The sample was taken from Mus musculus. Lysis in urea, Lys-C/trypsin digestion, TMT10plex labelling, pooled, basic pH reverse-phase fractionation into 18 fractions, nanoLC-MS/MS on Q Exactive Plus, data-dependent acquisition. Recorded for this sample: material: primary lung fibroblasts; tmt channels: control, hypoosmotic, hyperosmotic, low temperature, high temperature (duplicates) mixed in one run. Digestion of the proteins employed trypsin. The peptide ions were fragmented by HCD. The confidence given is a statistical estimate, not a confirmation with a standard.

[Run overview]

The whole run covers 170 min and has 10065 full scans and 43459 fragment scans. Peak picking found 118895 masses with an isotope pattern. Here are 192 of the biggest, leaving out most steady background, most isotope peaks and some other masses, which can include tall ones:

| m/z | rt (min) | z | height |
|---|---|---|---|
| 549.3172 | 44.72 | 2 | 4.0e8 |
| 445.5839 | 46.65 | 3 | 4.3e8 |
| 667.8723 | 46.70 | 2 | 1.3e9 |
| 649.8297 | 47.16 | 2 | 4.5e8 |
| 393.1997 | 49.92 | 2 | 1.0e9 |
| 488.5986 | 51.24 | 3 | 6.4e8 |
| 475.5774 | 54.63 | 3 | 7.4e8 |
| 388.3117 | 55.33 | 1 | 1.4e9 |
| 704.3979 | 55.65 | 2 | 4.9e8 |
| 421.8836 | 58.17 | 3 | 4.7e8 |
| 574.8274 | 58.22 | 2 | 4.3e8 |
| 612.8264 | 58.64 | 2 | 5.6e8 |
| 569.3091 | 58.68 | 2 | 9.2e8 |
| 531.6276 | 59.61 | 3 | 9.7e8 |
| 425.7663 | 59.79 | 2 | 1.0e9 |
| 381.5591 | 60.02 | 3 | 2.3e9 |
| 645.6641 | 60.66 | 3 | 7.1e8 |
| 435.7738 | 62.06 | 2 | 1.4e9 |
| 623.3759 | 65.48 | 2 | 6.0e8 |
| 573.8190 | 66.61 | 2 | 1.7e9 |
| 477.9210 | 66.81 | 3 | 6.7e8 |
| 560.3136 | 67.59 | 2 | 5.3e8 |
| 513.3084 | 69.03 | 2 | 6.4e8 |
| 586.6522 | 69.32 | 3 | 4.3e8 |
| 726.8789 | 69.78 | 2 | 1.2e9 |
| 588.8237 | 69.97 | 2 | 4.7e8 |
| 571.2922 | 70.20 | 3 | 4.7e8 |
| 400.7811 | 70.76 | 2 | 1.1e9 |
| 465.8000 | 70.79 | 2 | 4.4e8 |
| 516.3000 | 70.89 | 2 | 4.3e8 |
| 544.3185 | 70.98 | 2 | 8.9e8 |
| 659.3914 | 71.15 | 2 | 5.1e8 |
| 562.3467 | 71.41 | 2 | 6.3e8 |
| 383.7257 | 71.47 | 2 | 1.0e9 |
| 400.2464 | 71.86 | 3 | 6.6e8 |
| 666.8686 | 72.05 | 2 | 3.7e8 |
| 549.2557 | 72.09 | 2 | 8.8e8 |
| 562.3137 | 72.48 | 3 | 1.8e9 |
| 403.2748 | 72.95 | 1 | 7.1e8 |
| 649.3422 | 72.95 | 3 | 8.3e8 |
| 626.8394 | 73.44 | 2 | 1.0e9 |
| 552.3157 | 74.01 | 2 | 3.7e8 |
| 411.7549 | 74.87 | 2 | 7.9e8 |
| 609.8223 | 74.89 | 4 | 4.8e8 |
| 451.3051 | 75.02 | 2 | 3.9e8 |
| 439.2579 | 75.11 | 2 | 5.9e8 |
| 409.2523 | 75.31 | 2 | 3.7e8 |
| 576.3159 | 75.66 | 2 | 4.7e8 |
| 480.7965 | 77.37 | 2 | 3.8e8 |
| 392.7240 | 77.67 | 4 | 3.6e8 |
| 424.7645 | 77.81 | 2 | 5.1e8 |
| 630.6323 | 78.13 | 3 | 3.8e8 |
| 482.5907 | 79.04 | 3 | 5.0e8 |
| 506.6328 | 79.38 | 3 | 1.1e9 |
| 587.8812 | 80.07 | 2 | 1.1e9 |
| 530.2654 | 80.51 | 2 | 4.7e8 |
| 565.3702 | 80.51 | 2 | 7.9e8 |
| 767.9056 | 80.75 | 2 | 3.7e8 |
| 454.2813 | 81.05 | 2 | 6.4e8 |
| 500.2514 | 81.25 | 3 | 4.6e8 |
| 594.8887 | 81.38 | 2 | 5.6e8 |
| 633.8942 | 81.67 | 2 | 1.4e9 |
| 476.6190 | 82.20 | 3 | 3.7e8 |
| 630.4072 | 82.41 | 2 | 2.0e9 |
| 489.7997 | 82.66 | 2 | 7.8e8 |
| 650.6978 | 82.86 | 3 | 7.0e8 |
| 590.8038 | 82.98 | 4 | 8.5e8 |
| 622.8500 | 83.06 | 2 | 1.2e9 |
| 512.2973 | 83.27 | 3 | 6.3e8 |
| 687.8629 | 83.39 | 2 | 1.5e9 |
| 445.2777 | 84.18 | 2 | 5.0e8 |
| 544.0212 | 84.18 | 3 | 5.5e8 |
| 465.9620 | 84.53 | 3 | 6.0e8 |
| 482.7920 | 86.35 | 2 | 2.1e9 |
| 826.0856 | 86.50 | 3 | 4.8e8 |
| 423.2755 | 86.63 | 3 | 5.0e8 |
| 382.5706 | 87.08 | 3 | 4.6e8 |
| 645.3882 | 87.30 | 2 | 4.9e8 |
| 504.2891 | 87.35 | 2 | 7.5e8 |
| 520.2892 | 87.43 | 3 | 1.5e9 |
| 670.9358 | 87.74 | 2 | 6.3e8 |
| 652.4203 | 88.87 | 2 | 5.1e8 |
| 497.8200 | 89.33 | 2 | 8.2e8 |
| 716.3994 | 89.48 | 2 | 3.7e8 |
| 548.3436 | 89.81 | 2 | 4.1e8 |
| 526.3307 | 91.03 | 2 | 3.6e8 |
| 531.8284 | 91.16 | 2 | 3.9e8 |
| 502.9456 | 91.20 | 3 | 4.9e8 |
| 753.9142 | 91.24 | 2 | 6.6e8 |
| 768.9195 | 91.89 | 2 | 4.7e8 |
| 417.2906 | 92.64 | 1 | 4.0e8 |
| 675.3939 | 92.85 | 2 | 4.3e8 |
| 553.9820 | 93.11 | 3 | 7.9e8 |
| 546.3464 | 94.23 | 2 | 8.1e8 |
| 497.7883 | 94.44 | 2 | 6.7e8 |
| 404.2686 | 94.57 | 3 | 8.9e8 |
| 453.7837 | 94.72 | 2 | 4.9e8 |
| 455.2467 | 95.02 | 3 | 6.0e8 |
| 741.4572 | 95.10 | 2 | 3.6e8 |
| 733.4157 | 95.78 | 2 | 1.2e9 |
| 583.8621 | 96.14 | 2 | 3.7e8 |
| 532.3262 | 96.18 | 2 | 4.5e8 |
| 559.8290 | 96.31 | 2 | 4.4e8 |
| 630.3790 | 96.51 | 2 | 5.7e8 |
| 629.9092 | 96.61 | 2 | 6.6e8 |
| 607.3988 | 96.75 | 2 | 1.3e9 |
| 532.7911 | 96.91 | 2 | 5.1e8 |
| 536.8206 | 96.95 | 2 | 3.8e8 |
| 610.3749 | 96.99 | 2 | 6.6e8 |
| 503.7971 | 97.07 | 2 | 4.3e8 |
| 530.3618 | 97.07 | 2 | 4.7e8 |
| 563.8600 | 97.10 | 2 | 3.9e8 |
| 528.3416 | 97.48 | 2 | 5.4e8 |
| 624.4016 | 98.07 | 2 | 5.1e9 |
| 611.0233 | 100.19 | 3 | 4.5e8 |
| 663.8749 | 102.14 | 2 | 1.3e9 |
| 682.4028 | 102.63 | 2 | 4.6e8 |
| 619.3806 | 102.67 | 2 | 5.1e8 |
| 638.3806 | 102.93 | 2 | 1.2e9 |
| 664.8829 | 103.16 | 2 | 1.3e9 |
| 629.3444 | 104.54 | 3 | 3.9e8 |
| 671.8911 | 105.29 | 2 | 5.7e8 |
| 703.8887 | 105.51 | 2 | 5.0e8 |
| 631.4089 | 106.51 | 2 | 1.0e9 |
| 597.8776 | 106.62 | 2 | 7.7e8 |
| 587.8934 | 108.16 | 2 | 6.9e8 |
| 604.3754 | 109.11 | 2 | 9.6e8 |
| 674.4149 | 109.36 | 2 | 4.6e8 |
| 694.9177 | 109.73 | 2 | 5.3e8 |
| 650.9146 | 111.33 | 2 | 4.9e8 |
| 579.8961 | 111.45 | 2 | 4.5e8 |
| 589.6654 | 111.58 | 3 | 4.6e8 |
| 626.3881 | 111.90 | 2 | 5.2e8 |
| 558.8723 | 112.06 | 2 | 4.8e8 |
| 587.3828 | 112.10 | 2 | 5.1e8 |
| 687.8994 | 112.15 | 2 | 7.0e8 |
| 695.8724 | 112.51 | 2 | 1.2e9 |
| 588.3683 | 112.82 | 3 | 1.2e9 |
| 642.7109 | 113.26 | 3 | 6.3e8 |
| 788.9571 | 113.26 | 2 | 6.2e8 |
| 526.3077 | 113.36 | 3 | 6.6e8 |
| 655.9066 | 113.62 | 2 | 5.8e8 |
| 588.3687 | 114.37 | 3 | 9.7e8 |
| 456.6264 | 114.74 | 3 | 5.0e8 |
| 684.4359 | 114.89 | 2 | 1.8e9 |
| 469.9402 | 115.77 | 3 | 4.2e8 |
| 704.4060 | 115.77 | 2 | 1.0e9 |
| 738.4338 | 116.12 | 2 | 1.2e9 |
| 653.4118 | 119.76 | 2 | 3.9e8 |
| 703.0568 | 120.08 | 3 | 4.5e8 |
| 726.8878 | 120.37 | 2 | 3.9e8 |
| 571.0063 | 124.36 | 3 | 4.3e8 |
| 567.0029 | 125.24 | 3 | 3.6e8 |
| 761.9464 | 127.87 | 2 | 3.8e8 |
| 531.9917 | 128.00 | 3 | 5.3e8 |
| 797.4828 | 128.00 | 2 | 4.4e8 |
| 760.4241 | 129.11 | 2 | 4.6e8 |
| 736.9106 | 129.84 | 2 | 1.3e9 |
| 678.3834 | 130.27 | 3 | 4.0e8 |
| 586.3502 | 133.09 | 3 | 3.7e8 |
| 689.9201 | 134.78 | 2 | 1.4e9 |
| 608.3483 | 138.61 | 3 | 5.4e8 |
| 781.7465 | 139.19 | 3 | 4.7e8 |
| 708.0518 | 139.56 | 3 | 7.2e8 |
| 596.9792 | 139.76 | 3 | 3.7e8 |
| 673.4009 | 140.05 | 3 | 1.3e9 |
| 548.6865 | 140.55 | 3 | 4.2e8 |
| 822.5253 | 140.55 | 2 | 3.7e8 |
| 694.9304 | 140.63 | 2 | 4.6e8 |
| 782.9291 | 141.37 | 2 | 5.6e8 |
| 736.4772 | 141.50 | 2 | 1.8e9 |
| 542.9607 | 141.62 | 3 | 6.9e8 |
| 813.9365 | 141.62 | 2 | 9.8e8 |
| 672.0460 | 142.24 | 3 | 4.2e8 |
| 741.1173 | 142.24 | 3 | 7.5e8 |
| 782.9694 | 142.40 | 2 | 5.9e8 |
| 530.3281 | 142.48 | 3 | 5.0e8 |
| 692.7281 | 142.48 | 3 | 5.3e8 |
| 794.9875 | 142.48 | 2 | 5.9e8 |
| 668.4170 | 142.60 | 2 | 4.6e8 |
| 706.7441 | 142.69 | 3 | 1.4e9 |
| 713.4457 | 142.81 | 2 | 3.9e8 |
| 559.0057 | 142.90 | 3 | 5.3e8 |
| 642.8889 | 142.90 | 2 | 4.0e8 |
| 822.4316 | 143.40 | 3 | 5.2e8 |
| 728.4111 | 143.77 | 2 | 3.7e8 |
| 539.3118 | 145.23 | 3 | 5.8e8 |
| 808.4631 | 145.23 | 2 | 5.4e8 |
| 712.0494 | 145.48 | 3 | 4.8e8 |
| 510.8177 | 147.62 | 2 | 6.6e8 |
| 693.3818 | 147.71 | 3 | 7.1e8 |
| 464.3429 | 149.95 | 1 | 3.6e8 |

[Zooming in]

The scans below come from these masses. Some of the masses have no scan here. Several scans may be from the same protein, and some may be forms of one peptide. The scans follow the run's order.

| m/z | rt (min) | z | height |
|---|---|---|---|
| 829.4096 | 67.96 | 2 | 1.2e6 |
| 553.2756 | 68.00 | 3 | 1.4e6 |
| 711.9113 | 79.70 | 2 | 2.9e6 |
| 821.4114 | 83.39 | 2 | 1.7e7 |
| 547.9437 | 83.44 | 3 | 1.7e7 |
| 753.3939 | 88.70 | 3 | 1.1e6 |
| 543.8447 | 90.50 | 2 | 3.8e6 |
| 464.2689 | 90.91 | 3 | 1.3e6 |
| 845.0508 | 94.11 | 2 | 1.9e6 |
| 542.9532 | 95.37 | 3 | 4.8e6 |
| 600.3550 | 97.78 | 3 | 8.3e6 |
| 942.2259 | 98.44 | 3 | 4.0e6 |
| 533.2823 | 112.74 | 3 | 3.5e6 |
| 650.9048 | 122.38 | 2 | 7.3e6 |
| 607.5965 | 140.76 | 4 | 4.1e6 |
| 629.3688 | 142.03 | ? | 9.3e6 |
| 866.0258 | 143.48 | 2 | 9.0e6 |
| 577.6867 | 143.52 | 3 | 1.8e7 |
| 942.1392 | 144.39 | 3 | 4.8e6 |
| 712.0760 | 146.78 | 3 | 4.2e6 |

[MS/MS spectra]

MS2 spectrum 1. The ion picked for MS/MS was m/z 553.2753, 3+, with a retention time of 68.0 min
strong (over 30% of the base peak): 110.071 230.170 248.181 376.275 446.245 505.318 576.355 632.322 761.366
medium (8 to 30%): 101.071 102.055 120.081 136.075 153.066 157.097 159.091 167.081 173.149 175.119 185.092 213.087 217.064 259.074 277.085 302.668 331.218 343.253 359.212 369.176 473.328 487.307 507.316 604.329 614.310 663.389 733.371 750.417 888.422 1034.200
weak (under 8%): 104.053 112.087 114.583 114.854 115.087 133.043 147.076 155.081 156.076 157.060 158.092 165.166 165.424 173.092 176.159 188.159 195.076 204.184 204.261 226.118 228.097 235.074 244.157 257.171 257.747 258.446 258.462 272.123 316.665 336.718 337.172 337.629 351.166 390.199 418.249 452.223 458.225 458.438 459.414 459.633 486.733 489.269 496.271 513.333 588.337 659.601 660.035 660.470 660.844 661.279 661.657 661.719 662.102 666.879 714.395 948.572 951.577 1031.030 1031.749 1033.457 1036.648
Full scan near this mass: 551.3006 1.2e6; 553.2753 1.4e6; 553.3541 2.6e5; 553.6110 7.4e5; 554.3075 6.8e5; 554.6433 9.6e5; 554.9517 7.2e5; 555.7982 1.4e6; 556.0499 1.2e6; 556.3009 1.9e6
Assigned peaks:
230.170 tag ion
376.275 y1
761.366 b4
505.318 y2
576.355 y3
632.322 b3
446.245 b2
102.055 Imm-E
604.329 a3
750.417 y5
663.389 y4
359.212 b1
487.307 y2-H2O
733.371 a4
331.218 a1
159.091 Imm-W
614.310 b3-H2O
418.249 a2
104.053 Imm-M
244.157 y2-H2O++
Leading candidate: [TMT6plex]-ESWEM[Oxidation]SSAEK[TMT6plex]
Reliability: 99%
From: Peptidyl-prolyl cis-trans isomerase FKBP4 (Fkbp4, P30416)

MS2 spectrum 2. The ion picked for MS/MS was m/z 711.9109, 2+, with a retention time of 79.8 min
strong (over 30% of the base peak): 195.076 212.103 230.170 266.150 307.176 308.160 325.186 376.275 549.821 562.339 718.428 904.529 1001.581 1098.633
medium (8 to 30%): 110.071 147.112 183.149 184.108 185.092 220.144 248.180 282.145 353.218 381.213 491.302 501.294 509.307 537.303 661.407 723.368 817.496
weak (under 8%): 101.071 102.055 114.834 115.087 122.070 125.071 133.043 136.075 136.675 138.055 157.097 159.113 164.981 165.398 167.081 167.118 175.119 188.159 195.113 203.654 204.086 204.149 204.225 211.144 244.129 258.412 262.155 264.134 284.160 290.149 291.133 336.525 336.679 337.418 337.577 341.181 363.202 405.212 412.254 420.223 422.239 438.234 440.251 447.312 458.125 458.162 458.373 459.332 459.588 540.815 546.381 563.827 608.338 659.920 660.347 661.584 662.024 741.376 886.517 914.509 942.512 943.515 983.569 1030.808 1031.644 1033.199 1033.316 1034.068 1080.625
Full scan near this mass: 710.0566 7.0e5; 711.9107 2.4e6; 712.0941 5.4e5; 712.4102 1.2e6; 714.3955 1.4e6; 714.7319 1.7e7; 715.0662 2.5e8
Assigned peaks:
549.821 y9++
308.160 b3-NH3
376.275 y1
1098.633 y9
266.150 int. PSV-H2O
718.428 y5
212.103 b2
562.339 y3
230.170 tag ion
1001.581 y8
325.186 b3
307.176 b3-H2O
904.529 y7
195.076 b2-NH3
491.302 y2
501.294 y8++
817.496 y6
282.145 int. PPS
184.108 a2
185.092 int. PS
661.407 y4
381.213 int. PPSV
183.149 int. PL-CO
537.303 int. PPSVGV
341.181 int. PSVG
195.113 int. PP
167.081 int. PS-H2O
211.144 int. PL
438.234 int. PPSVG
157.097 int. VG
264.134 int. PPS-H2O
440.251 int. PSVGV
284.160 int. PSV
1080.625 y9-H2O
422.239 b4
405.212 b4-NH3
983.569 y8-H2O
167.118 int. PP-CO
886.517 y7-H2O
244.129 int. SVG
914.509 b10-H2O
540.815 y9-H2O++
Leading candidate: NPLPPSVGVADK[TMT6plex]
Reliability: 99%
From: SERPINE1 mRNA-binding protein 1 (Serbp1, Q9CY58)

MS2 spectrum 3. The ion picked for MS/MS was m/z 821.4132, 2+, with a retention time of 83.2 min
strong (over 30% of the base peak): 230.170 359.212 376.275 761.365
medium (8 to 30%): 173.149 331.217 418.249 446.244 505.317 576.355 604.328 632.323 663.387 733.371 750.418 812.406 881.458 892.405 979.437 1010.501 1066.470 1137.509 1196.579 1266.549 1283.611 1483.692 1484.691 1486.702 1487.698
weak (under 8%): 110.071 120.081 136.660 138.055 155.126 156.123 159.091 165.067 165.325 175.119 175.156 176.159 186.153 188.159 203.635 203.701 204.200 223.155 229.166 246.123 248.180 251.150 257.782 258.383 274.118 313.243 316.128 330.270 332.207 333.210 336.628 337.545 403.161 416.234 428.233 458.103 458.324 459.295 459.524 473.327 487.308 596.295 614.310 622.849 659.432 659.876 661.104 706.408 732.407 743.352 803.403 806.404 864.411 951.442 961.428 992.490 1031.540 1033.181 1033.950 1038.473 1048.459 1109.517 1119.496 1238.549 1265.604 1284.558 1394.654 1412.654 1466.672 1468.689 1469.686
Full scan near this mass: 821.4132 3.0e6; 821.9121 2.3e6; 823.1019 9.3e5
Against scan 1, the neutral mass is about 15.99 Da lighter. Recurring here: scan 1's b2, b3, b4, y1, y2, y3, y4 and y5.
Assigned peaks:
230.170 tag ion
376.275 y1
761.365 b4
359.212 b1
446.244 b2
750.418 y5
331.217 a1
881.458 y6
892.405 b5
1283.611 y9
663.387 y4
1010.501 y7
505.317 y2
632.323 b3
604.328 a3
576.355 y3
979.437 b6
812.406 parent-H2O++
733.371 a4
1266.549 b9
1066.470 b7
418.249 a2
1196.579 y8
1137.509 b8
1048.459 b7-H2O
864.411 a5
1038.473 a7
1119.496 b8-H2O
951.442 a6
159.091 Imm-W
274.118 int. SW
614.310 b3-H2O
992.490 y7-H2O
961.428 b6-H2O
403.161 int. SWE
1109.517 a8
1265.604 y9-H2O
246.123 int. SW-CO
487.308 y2-H2O
428.233 b2-H2O
1238.549 a9
743.352 b4-H2O
732.407 y5-H2O
316.128 int. WE
Leading candidate: [TMT6plex]-ESWEMSSAEK[TMT6plex]
Reliability: 99%
From: Peptidyl-prolyl cis-trans isomerase FKBP4 (Fkbp4, P30416)

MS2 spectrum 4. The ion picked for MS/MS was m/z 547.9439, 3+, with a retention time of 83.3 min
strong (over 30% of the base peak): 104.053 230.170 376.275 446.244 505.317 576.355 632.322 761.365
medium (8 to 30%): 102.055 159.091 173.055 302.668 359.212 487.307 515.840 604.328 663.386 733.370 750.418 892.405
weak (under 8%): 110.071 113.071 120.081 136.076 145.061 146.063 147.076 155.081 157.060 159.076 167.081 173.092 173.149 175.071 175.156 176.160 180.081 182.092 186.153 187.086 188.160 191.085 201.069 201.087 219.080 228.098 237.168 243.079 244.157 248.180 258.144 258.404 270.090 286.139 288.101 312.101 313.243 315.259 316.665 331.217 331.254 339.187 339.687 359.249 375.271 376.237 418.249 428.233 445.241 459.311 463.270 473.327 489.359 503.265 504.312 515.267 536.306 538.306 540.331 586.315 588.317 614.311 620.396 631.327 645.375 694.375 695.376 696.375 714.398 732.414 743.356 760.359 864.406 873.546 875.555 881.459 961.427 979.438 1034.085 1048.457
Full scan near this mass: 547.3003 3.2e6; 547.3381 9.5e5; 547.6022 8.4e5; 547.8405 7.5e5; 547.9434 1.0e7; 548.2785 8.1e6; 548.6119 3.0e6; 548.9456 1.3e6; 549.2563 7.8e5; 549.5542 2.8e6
The same neutral mass as scan 3, in a different charge state and at about the same time. The peaks in common include scan 3's b5, b6, y1, y2, y3, y4, y5 and y6.
Assigned peaks:
761.365 b4
376.275 y1
505.317 y2
104.053 Imm-M
230.170 tag ion
632.322 b3
576.355 y3
446.244 b2
733.370 a4
102.055 Imm-E
663.386 y4
604.328 a3
750.418 y5
359.212 b1
892.405 b5
487.307 y2-H2O
159.091 Imm-W
159.076 int. SA
157.060 int. SS-H2O
244.157 y2-H2O++
201.069 int. MS-H2O
961.427 b6-H2O
147.076 int. SS-CO
614.311 b3-H2O
418.249 a2
331.217 a1
173.092 int. AE-CO
175.071 int. SS
1048.457 b7-H2O
428.233 b2-H2O
201.087 int. AE
645.375 y4-H2O
864.406 a5
191.085 int. MS-CO
881.459 y6
979.438 b6
732.414 y5-H2O
219.080 int. MS
743.356 b4-H2O
359.249 y1-NH3
Leading candidate: [TMT6plex]-ESWEMSSAEK[TMT6plex]
Reliability: 99%
From: Peptidyl-prolyl cis-trans isomerase FKBP4 (Fkbp4, P30416)

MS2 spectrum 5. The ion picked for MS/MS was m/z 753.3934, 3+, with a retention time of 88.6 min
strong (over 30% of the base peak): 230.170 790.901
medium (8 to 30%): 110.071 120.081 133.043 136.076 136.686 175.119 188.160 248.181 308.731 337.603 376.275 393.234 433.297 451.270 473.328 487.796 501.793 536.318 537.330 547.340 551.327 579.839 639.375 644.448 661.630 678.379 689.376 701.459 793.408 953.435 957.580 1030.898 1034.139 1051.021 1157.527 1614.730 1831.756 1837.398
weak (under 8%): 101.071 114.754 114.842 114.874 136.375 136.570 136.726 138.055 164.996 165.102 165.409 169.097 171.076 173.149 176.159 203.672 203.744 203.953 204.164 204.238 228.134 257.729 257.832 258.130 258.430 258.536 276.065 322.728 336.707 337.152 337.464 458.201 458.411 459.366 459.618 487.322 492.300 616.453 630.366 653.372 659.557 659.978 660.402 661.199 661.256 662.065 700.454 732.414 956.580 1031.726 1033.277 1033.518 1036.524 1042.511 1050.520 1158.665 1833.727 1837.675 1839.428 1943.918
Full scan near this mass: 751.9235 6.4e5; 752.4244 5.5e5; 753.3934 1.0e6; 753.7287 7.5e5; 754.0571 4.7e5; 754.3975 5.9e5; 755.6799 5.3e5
Assigned peaks:
230.170 tag ion
790.901 b10++
376.275 y1
579.839 b7++
433.297 y2
678.379 y4
501.793 b5++
547.340 y3
551.327 b6++
1157.527 y8
793.408 y5
133.043 Imm-C(cam)
644.448 b2
953.435 y6
451.270 b4++
1614.730 y12
120.081 Imm-F
322.728 b2++
616.453 a2
653.372 b8++
1158.665 b7
Leading candidate: [TMT6plex]-GK[TMT6plex]PC[Carbamidomethyl]TVGFC[Carbamidomethyl]DMNGK[TMT6plex]
Reliability: 99%
From: Disintegrin and metalloproteinase domain-containing protein 17 (Adam17, Q9Z0F8)

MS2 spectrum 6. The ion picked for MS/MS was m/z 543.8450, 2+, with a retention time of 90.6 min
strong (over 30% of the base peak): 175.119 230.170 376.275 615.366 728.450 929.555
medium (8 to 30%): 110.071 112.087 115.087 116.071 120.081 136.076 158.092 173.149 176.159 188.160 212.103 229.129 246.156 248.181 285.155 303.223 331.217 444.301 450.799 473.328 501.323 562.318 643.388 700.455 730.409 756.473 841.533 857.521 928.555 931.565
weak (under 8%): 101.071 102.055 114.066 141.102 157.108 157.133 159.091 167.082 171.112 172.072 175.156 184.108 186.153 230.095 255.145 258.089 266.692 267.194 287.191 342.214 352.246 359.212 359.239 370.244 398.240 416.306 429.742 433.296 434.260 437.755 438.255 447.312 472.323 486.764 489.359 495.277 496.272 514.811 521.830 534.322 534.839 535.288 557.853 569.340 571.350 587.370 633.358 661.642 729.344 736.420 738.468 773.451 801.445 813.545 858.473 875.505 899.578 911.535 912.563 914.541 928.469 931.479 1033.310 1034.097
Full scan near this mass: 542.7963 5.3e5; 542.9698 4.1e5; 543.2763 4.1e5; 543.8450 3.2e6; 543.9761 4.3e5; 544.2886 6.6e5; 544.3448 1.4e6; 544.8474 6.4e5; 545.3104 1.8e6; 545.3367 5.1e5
Assigned peaks:
230.170 tag ion
175.119 y1
615.366 b4
728.450 b5
473.328 a3
331.217 b1
158.092 y1-NH3
700.455 a5
756.473 y7
841.533 b6
643.388 y6
229.129 y2-NH3
285.155 int. IGN
112.087 Imm-R-NH3
303.223 a1
444.301 b2
246.156 y2
501.323 b3
587.370 a4
398.240 int. IGNL
472.323 y4
342.214 y3-NH3
912.563 b7
569.340 y5-NH3
157.108 y1-H2O
534.839 parent-H2O++
416.306 a2
359.239 y3
Leading candidate: [TMT6plex]-TIGNLIAR
Reliability: 99%
From: Serine/threonine-protein phosphatase 6 regulatory subunit 2 (Ppp6r2, Q8R3Q2)

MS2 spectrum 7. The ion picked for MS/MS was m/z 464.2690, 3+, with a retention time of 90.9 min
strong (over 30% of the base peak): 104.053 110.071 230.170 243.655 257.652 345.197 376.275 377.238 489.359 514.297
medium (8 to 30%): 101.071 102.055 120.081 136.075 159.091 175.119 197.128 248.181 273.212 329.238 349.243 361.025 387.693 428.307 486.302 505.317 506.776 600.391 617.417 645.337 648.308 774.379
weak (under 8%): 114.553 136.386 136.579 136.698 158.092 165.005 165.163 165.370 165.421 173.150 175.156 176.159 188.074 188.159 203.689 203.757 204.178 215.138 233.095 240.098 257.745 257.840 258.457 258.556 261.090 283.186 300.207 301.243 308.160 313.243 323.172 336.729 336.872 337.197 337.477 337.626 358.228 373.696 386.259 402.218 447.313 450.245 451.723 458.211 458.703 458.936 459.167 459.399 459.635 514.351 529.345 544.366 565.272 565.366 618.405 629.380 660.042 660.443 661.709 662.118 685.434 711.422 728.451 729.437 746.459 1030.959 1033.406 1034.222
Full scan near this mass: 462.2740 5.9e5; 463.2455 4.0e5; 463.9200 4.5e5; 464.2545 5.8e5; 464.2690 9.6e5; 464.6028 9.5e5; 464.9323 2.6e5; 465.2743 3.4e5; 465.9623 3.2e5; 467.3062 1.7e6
Assigned peaks:
230.170 tag ion
376.275 y1
514.297 b2
110.071 Imm-H
104.053 Imm-M
377.238 b1
489.359 y2
257.652 b2++
486.302 a2
102.055 Imm-E
349.243 a1
600.391 y3-NH3
120.081 Imm-F
101.071 Imm-Q
617.417 y3
387.693 b4++
774.379 b4
645.337 b3
746.459 y4
728.451 y4-H2O
233.095 int. ME-CO
323.172 b3++
451.723 b5++
261.090 int. ME
729.437 y4-NH3
Leading candidate: [TMT6plex]-FHMEQLK[TMT6plex]
Reliability: 99%
From: SWI/SNF complex subunit SMARCC1 (Smarcc1, P97496) (or a close relative)

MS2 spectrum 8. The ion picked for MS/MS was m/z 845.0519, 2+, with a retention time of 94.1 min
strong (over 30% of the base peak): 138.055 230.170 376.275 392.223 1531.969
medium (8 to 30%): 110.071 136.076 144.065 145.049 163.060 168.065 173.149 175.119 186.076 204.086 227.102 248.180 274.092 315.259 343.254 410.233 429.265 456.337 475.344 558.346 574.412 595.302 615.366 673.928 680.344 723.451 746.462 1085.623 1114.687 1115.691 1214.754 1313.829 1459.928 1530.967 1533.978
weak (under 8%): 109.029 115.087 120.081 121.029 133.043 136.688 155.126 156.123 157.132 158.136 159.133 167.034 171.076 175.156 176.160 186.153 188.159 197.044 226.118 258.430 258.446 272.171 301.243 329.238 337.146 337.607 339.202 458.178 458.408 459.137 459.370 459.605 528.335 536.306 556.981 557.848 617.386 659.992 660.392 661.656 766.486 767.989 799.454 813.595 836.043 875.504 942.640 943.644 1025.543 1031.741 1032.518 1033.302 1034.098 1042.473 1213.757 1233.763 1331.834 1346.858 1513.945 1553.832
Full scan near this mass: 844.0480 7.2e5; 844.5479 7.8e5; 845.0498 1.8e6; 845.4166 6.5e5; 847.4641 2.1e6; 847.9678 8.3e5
Assigned peaks:
230.170 tag ion
376.275 y1
343.254 b1
1115.691 b6 iso1
574.412 y3
1114.687 b6
475.344 y2
315.259 a1
1214.754 y7-H2O
456.337 b2
558.346 b6++ iso1
746.462 y5
943.644 b4 iso1
557.848 b6++
813.595 b3
875.504 y6
836.043 parent-NH3++
942.640 b4
1213.757 b7
Leading candidate: [TMT6plex]-LIK[TMT6plex]EGDVVK[TMT6plex] selected as M+1
Reliability: 99%
From: ATP synthase F(1) complex subunit alpha, mitochondrial (Atp5f1a, Q03265)

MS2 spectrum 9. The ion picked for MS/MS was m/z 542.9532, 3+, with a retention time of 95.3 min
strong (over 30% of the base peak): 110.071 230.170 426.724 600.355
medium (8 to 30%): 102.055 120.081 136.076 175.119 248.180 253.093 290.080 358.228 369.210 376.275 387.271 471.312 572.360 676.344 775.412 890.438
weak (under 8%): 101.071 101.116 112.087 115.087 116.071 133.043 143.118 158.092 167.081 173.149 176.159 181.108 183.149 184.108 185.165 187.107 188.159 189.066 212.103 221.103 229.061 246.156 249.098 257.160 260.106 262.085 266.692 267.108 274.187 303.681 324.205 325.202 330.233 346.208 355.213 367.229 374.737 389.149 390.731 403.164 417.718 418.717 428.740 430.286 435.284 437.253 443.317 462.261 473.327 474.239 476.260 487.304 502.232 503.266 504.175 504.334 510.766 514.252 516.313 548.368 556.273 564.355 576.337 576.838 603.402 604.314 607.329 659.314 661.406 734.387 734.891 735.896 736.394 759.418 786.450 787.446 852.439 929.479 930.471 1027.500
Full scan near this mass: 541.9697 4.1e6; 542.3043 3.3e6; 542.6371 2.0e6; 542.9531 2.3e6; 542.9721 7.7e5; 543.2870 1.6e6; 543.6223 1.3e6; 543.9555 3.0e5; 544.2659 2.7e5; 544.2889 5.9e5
Assigned peaks:
110.071 Imm-H
600.355 b3
426.724 b5++
230.170 tag ion
175.119 y1
358.228 b1
471.312 b2
676.344 y5
369.210 b4++
890.438 y7
775.412 y6
253.093 int. HD
102.055 Imm-E
572.360 a3
290.080 int. C[Carbamidomethyl]E
387.271 y3
403.164 int. C[Carbamidomethyl]EL
516.313 y4
158.092 y1-NH3
330.233 a1
133.043 Imm-C(cam)
443.317 a2
274.187 y2
257.160 y2-NH3
852.439 b5
101.071 Imm-Q
514.252 y8++
476.260 b6++
556.273 b7++
389.149 int. VC[Carbamidomethyl]E
417.718 b5-H2O++
659.314 y5-NH3
1027.500 y8
112.087 Imm-R-NH3
249.098 int. EH-H2O
504.175 int. DVC[Carbamidomethyl]E
262.085 int. C[Carbamidomethyl]E-CO
267.108 int. EH
260.106 int. VC[Carbamidomethyl]
502.232 int. VC[Carbamidomethyl]EL
Leading candidate: [TMT6plex]-QLEHDVC[Carbamidomethyl]ELVR
Reliability: 99%
From: Gamma-tubulin complex component 5 (Tubgcp5, Q8BKN5)

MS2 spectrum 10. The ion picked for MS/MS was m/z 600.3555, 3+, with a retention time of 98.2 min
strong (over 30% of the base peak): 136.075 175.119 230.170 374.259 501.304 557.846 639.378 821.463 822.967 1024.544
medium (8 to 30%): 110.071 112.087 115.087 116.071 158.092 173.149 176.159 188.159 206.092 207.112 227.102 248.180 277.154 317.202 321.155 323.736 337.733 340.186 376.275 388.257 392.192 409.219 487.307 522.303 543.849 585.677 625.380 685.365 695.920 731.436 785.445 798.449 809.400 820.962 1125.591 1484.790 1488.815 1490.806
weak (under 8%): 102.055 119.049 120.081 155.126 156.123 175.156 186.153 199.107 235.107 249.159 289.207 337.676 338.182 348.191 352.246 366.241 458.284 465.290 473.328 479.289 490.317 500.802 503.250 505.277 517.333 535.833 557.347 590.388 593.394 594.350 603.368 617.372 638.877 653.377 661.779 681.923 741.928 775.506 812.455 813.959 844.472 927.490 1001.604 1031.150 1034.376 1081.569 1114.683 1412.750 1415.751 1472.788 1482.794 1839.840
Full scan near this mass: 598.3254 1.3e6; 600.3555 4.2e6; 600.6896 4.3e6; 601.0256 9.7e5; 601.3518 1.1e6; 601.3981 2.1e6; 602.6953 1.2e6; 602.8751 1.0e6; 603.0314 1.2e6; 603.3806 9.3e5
Assigned peaks:
136.075 Imm-Y
230.170 tag ion
501.304 b5++
175.119 y1
557.846 b6++
639.378 b7++
1024.544 y8
388.257 b3++
798.449 y6
695.920 b8++
158.092 y1-NH3
321.155 y2-NH3
685.365 y5
337.733 b2++
227.102 int. PE
207.112 int. AY-CO
409.219 y3
731.436 b9++
277.154 int. IY
522.303 y4
112.087 Imm-R-NH3
317.202 b1
340.186 int. PEI
392.192 y3-NH3
1125.591 y9
249.159 int. IY-CO
338.182 y2
594.350 parent-H2O+++
503.250 int. PEIY
348.191 int. YLA
741.928 y10++
235.107 int. AY
199.107 int. TP
927.490 y7
289.207 a1
1001.604 b5
1114.683 b6
775.506 b3
505.277 y4-NH3
102.055 Imm-E
Leading candidate: [TMT6plex]-SK[TMT6plex]TPEIYLAYR
Reliability: 99%
From: SWI/SNF complex subunit SMARCC1 (Smarcc1, P97496) (or a close relative)

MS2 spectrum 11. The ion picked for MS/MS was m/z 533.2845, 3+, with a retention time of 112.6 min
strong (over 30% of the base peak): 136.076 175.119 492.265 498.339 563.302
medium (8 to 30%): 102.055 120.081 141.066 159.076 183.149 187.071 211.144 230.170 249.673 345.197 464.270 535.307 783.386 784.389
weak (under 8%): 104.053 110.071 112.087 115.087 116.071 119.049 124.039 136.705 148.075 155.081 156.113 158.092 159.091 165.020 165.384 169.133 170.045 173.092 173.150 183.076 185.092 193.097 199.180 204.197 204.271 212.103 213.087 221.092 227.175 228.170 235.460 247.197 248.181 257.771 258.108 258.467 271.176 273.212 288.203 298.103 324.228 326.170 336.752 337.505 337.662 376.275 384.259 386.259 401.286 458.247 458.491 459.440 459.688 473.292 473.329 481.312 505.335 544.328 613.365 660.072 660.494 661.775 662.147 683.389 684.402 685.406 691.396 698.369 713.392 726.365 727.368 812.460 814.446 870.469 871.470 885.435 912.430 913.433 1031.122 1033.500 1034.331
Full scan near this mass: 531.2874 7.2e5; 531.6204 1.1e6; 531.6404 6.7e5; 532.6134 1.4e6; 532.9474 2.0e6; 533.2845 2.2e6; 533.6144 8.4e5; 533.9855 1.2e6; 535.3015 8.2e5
Assigned peaks:
136.076 Imm-Y
498.339 y4
563.302 b3
492.265 b2
175.119 y1
345.197 b1
187.071 int. GE
102.055 Imm-E
230.170 tag ion
211.144 int. PL
535.307 a3
464.270 a2
183.149 int. PL-CO
159.076 int. GE-CO
249.673 y4++
120.081 Imm-F
784.389 b5 iso1
783.386 b5
271.176 y2-NH3
727.368 b4 iso1
401.286 y3
288.203 y2
726.365 b4
481.312 y4-NH3
698.369 a4
685.406 y6 iso1
684.402 y6
871.470 y8 iso1
158.092 y1-NH3
221.092 int. YG
613.365 y5
913.433 b6 iso1
199.180 int. LI-CO
870.469 y8
912.430 b6
326.170 int. DPL
227.175 int. LI
324.228 int. PLI
384.259 y3-NH3
258.108 int. GEA
213.087 int. DP
112.087 Imm-R-NH3
193.097 int. YG-CO
185.092 int. DP-CO
Leading candidate: [TMT6plex]-DFAYGEADPLIR selected as M+2
Reliability: 99%
From: Tubulin--tyrosine ligase-like protein 12 (Ttll12, Q3UDE2)

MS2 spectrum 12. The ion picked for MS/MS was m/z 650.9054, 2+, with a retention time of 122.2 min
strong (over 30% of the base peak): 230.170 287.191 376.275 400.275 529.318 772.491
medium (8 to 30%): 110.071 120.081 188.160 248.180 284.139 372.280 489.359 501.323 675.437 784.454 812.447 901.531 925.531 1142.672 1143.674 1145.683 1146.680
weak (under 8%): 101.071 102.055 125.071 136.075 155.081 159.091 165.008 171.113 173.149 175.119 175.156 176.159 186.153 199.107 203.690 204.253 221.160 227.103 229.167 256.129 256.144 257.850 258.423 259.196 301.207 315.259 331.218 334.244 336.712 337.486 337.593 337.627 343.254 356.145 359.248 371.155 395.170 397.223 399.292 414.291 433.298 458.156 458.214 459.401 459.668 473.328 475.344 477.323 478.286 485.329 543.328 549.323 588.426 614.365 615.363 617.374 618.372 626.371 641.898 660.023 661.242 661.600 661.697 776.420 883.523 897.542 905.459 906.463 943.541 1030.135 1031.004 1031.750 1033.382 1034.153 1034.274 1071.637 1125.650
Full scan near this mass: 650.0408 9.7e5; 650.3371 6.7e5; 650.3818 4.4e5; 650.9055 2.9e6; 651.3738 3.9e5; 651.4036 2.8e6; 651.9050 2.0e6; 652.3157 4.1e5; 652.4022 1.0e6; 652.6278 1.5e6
Assigned peaks:
230.170 tag ion
376.275 y1
772.491 y4
529.318 b3
287.191 b1
400.275 b2
489.359 y2
372.280 a2
501.323 a3
812.447 b5
784.454 a5
925.531 b6
284.139 int. PW
675.437 y3
901.531 y5
883.523 y5-H2O
159.091 Imm-W
626.371 b4
199.107 int. EP-CO
102.055 Imm-E
897.542 a6
259.196 a1
256.144 int. PW-CO
227.103 int. EP
397.223 int. PWL
641.898 parent-H2O++
359.248 y1-NH3
Leading candidate: [TMT6plex]-GIEPWLK[TMT6plex]
Reliability: 99%
From: Serine/threonine-protein phosphatase 6 regulatory subunit 2 (Ppp6r2, Q8R3Q2)

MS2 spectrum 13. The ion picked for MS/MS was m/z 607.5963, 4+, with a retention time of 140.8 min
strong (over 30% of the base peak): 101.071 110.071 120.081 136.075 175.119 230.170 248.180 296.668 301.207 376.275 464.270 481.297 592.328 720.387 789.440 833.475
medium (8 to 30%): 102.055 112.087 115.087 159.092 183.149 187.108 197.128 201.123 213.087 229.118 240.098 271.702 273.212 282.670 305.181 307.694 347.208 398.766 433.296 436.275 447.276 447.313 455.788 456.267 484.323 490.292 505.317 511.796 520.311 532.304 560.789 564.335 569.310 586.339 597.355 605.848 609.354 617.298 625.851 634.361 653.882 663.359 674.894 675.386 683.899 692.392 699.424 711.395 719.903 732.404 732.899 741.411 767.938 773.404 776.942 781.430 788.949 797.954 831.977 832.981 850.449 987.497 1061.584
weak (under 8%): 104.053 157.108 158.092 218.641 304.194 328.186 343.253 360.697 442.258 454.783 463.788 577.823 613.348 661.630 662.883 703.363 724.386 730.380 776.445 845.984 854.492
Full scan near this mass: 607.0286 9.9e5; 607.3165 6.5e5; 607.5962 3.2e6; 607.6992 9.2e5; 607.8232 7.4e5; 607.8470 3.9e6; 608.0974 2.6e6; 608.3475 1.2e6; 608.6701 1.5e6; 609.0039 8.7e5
Assigned peaks:
720.387 b4
592.328 b3
464.270 b2
230.170 tag ion
136.075 Imm-Y
101.071 Imm-Q
175.119 y1
301.207 b1
789.440 y13-NH3++
833.475 b5
456.267 y11+++
732.899 y12-NH3++
484.323 y4
797.954 y13++
683.899 y11++
634.361 y10++
511.796 y8-NH3++
741.411 y12++
675.386 y11-NH3++
347.208 y8+++
520.311 y8++
692.392 a4
625.851 y10-NH3++
197.128 int. PV
564.335 a3
398.766 y6++
447.276 y7-NH3++
201.123 int. LD-CO
102.055 Imm-E
112.087 Imm-R-NH3
569.310 y9-NH3++
455.788 y7++
436.275 a2
229.118 int. LD
788.949 y13-H2O++
732.404 y12-H2O++
532.304 y13+++
674.894 y11-H2O++
273.212 a1
1061.584 b7
845.984 y14-NH3++
157.108 y1-H2O
854.492 y14++
577.823 y9++
703.363 b4-NH3
158.092 y1-NH3
304.194 y7+++
328.186 int. LDV
Leading candidate: [TMT6plex]-AYQQILDVLDENRRPVLR
Reliability: 99%
From: Mitochondrial fission factor (Mff, Q6PCP5)

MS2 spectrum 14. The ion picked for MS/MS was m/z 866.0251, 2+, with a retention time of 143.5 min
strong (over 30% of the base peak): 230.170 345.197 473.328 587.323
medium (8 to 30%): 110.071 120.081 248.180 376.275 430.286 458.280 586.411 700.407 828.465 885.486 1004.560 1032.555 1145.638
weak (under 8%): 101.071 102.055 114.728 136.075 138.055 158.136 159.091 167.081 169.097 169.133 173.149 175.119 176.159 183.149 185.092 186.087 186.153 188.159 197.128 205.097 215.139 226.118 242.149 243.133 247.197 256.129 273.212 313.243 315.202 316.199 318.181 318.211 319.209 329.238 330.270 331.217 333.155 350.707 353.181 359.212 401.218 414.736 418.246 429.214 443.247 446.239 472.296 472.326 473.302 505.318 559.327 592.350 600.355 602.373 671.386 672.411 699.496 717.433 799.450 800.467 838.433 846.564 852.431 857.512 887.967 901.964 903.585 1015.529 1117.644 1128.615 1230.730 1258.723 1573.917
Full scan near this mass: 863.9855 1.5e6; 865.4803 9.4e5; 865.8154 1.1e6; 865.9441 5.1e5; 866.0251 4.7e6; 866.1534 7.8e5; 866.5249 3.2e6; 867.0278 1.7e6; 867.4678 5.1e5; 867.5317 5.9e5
Assigned peaks:
473.328 y2
230.170 tag ion
587.323 b3
345.197 b1
1032.555 b7
1145.638 b8
885.486 b6
376.275 y1
700.407 b4
120.081 Imm-F
828.465 b5
458.280 b2
1004.560 a7
586.411 y3
430.286 a2
1258.723 b9
559.327 a3
672.411 a4
800.467 a5
903.585 y6
318.181 int. GFL
1117.644 a8
333.155 int. QGF
699.496 y4
101.071 Imm-Q
242.149 int. LQ
446.239 int. LQGF
205.097 int. GF
857.512 parent-NH3++
1015.529 b7-NH3
243.133 int. IE
1230.730 a9
102.055 Imm-E
846.564 y5
1128.615 b8-NH3
186.087 int. QG
215.139 int. IE-CO
Leading candidate: [TMT6plex]-DIELQGFLIPK[TMT6plex]
Reliability: 99%
From: Cytochrome P450 (Cyp2d22, Q9JKY7)

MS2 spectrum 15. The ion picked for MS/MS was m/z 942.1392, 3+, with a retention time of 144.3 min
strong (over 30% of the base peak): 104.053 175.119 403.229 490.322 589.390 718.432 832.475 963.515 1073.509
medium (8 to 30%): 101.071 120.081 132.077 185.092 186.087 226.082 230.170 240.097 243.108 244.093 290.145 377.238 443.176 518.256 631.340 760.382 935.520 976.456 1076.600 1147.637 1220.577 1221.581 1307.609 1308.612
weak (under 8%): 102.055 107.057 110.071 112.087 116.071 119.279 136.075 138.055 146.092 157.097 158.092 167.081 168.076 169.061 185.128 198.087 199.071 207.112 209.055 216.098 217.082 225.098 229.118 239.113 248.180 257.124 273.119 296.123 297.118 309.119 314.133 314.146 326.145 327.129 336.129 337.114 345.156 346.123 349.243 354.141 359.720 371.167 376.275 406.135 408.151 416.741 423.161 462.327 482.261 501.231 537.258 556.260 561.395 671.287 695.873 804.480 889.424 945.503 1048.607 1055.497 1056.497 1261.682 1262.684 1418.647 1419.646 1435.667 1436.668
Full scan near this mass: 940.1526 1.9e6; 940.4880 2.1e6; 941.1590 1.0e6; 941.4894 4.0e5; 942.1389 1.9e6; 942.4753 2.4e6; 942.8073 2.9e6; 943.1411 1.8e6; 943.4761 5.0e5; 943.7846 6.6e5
Assigned peaks:
832.475 b5
175.119 y1
1073.509 y9
963.515 b6
403.229 y3
104.053 Imm-M
589.390 b3
718.432 b4
490.322 b2
1076.600 b7
1308.612 y11 iso1
230.170 tag ion
120.081 Imm-F
377.238 b1
1307.609 y11
226.082 int. EN-H2O
243.108 int. NQ
443.176 int. PSEE
1147.637 b8
518.256 y4
101.071 Imm-Q
631.340 y5
976.456 y8
760.382 y6
935.520 a6
1221.581 y10 iso1
290.145 y2
1220.577 y10
244.093 int. EN
186.087 int. AN
185.092 int. PS
158.092 y1-NH3
198.087 int. QS-H2O
257.124 int. QQ
296.123 int. PSE-H2O
1262.684 b9 iso1
889.424 y7
1419.646 y12-NH3 iso1
804.480 a5
671.287 int. PSEEID
273.119 y2-NH3
1418.647 y12-NH3
157.097 int. PS-CO
349.243 a1
1056.497 y9-H2O iso1
537.258 y9++
462.327 a2
102.055 Imm-E
229.118 int. VE
167.081 int. PS-H2O
314.146 int. ANQ
216.098 int. QS
1055.497 y9-H2O
561.395 a3
1261.682 b9
199.071 int. SE-H2O
1436.668 y12 iso1
185.128 int. LA
314.133 int. PSE
346.123 int. SEE
1435.667 y12
371.167 int. NQQ
1048.607 a7
112.087 Imm-R-NH3
556.260 int. PSEEI
217.082 int. SE
501.231 y4-NH3
945.503 b6-H2O
Leading candidate: [TMT6plex]-FLVENMLANQQSFPSEEIDLDR
Reliability: 99%
From: Ras-related protein Rab-32 (Rab32, Q9CZE3)

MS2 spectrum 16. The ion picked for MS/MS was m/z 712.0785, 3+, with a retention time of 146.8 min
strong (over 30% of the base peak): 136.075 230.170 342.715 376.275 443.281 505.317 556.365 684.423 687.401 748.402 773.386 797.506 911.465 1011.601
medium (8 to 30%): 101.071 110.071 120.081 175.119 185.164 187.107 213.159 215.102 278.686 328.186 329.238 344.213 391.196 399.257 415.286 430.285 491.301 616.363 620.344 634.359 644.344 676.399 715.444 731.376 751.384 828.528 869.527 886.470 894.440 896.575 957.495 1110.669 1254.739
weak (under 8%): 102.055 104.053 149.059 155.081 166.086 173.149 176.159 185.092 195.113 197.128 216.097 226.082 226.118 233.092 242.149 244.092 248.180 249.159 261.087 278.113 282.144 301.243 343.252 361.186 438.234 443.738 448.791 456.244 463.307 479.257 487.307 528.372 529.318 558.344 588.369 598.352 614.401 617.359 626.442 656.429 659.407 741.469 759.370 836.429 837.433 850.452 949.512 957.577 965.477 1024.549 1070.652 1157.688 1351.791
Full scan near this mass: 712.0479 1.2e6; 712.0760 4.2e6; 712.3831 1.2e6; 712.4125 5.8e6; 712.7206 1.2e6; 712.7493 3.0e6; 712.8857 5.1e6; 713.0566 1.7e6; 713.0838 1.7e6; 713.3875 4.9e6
Assigned peaks:
684.423 b4
376.275 y1
230.170 tag ion
556.365 b3
1011.601 b7
136.075 Imm-Y
797.506 b5
443.281 b2
505.317 y2
748.402 y4
911.465 y5
634.359 y3
328.186 int. LVD
101.071 Imm-Q
215.102 int. VD
185.164 int. VI-CO
187.107 int. VD-CO
344.213 b1
731.376 y4-NH3
896.575 b6
415.286 a2
1110.669 b8
213.159 int. VI
391.196 int. LYN
894.440 y5-NH3
1024.549 y6
244.092 int. NE
487.307 y2-H2O
278.113 int. YN
102.055 Imm-E
456.244 int. QLVD
242.149 int. IQ
216.097 int. NE-CO
656.429 a4
226.082 int. NE-H2O
528.372 a3
Leading candidate: [TMT6plex]-NVIQLVDVLYNEEK[TMT6plex]
Reliability: 99%
From: Serine/threonine-protein kinase STK11 (Stk11, Q9WTK7)

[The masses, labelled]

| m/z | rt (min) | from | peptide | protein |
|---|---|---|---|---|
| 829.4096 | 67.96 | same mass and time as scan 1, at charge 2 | [TMT6plex]-ESWEM[Oxidation]SSAEK[TMT6plex] | Fkbp4 |
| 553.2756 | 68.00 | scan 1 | [TMT6plex]-ESWEM[Oxidation]SSAEK[TMT6plex] | Fkbp4 |
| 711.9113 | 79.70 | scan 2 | NPLPPSVGVADK[TMT6plex] | Serbp1 |
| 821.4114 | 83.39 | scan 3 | [TMT6plex]-ESWEMSSAEK[TMT6plex] | Fkbp4 |
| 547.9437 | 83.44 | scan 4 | [TMT6plex]-ESWEMSSAEK[TMT6plex] | Fkbp4 |
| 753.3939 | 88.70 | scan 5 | [TMT6plex]-GK[TMT6plex]PC[Carbamidomethyl]TVGFC[Carbamidomethyl]DMNGK[TMT6plex] | Adam17 |
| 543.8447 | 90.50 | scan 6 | [TMT6plex]-TIGNLIAR | Ppp6r2 |
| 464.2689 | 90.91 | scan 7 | [TMT6plex]-FHMEQLK[TMT6plex] | Smarcc1 (or a close relative) |
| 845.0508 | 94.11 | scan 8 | [TMT6plex]-LIK[TMT6plex]EGDVVK[TMT6plex] selected as M+1 | Atp5f1a |
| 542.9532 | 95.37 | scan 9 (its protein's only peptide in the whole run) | [TMT6plex]-QLEHDVC[Carbamidomethyl]ELVR | Tubgcp5 (rests on one peptide) |
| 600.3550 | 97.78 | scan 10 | [TMT6plex]-SK[TMT6plex]TPEIYLAYR | Smarcc1 (or a close relative) |
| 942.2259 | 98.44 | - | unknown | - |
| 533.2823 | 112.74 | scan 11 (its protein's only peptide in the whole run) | [TMT6plex]-DFAYGEADPLIR selected as M+2 | Ttll12 (rests on one peptide) |
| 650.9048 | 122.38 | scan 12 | [TMT6plex]-GIEPWLK[TMT6plex] | Ppp6r2 |
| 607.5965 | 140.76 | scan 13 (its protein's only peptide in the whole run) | [TMT6plex]-AYQQILDVLDENRRPVLR | Mff (rests on one peptide) |
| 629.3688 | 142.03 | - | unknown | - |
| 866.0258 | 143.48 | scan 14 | [TMT6plex]-DIELQGFLIPK[TMT6plex] | Cyp2d22 |
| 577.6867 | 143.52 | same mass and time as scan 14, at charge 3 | [TMT6plex]-DIELQGFLIPK[TMT6plex] | Cyp2d22 |
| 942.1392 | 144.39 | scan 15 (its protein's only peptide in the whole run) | [TMT6plex]-FLVENMLANQQSFPSEEIDLDR | Rab32 (rests on one peptide) |
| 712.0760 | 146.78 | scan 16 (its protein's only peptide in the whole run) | [TMT6plex]-NVIQLVDVLYNEEK[TMT6plex] | Stk11 (rests on one peptide) |

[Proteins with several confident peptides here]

- Scans 6 and 12: 2 peptides of Serine/threonine-protein phosphatase 6 regulatory subunit 2 (Ppp6r2, Q8R3Q2). These scans cover residues 127-134 and 307-313 of its 923 residues.
- Scans 7 and 10: 2 peptides of SWI/SNF complex subunit SMARCC1 (Smarcc1, P97496). These scans cover residues 480-490 and 941-947 of its 1104 residues. Each could also come from a close relative.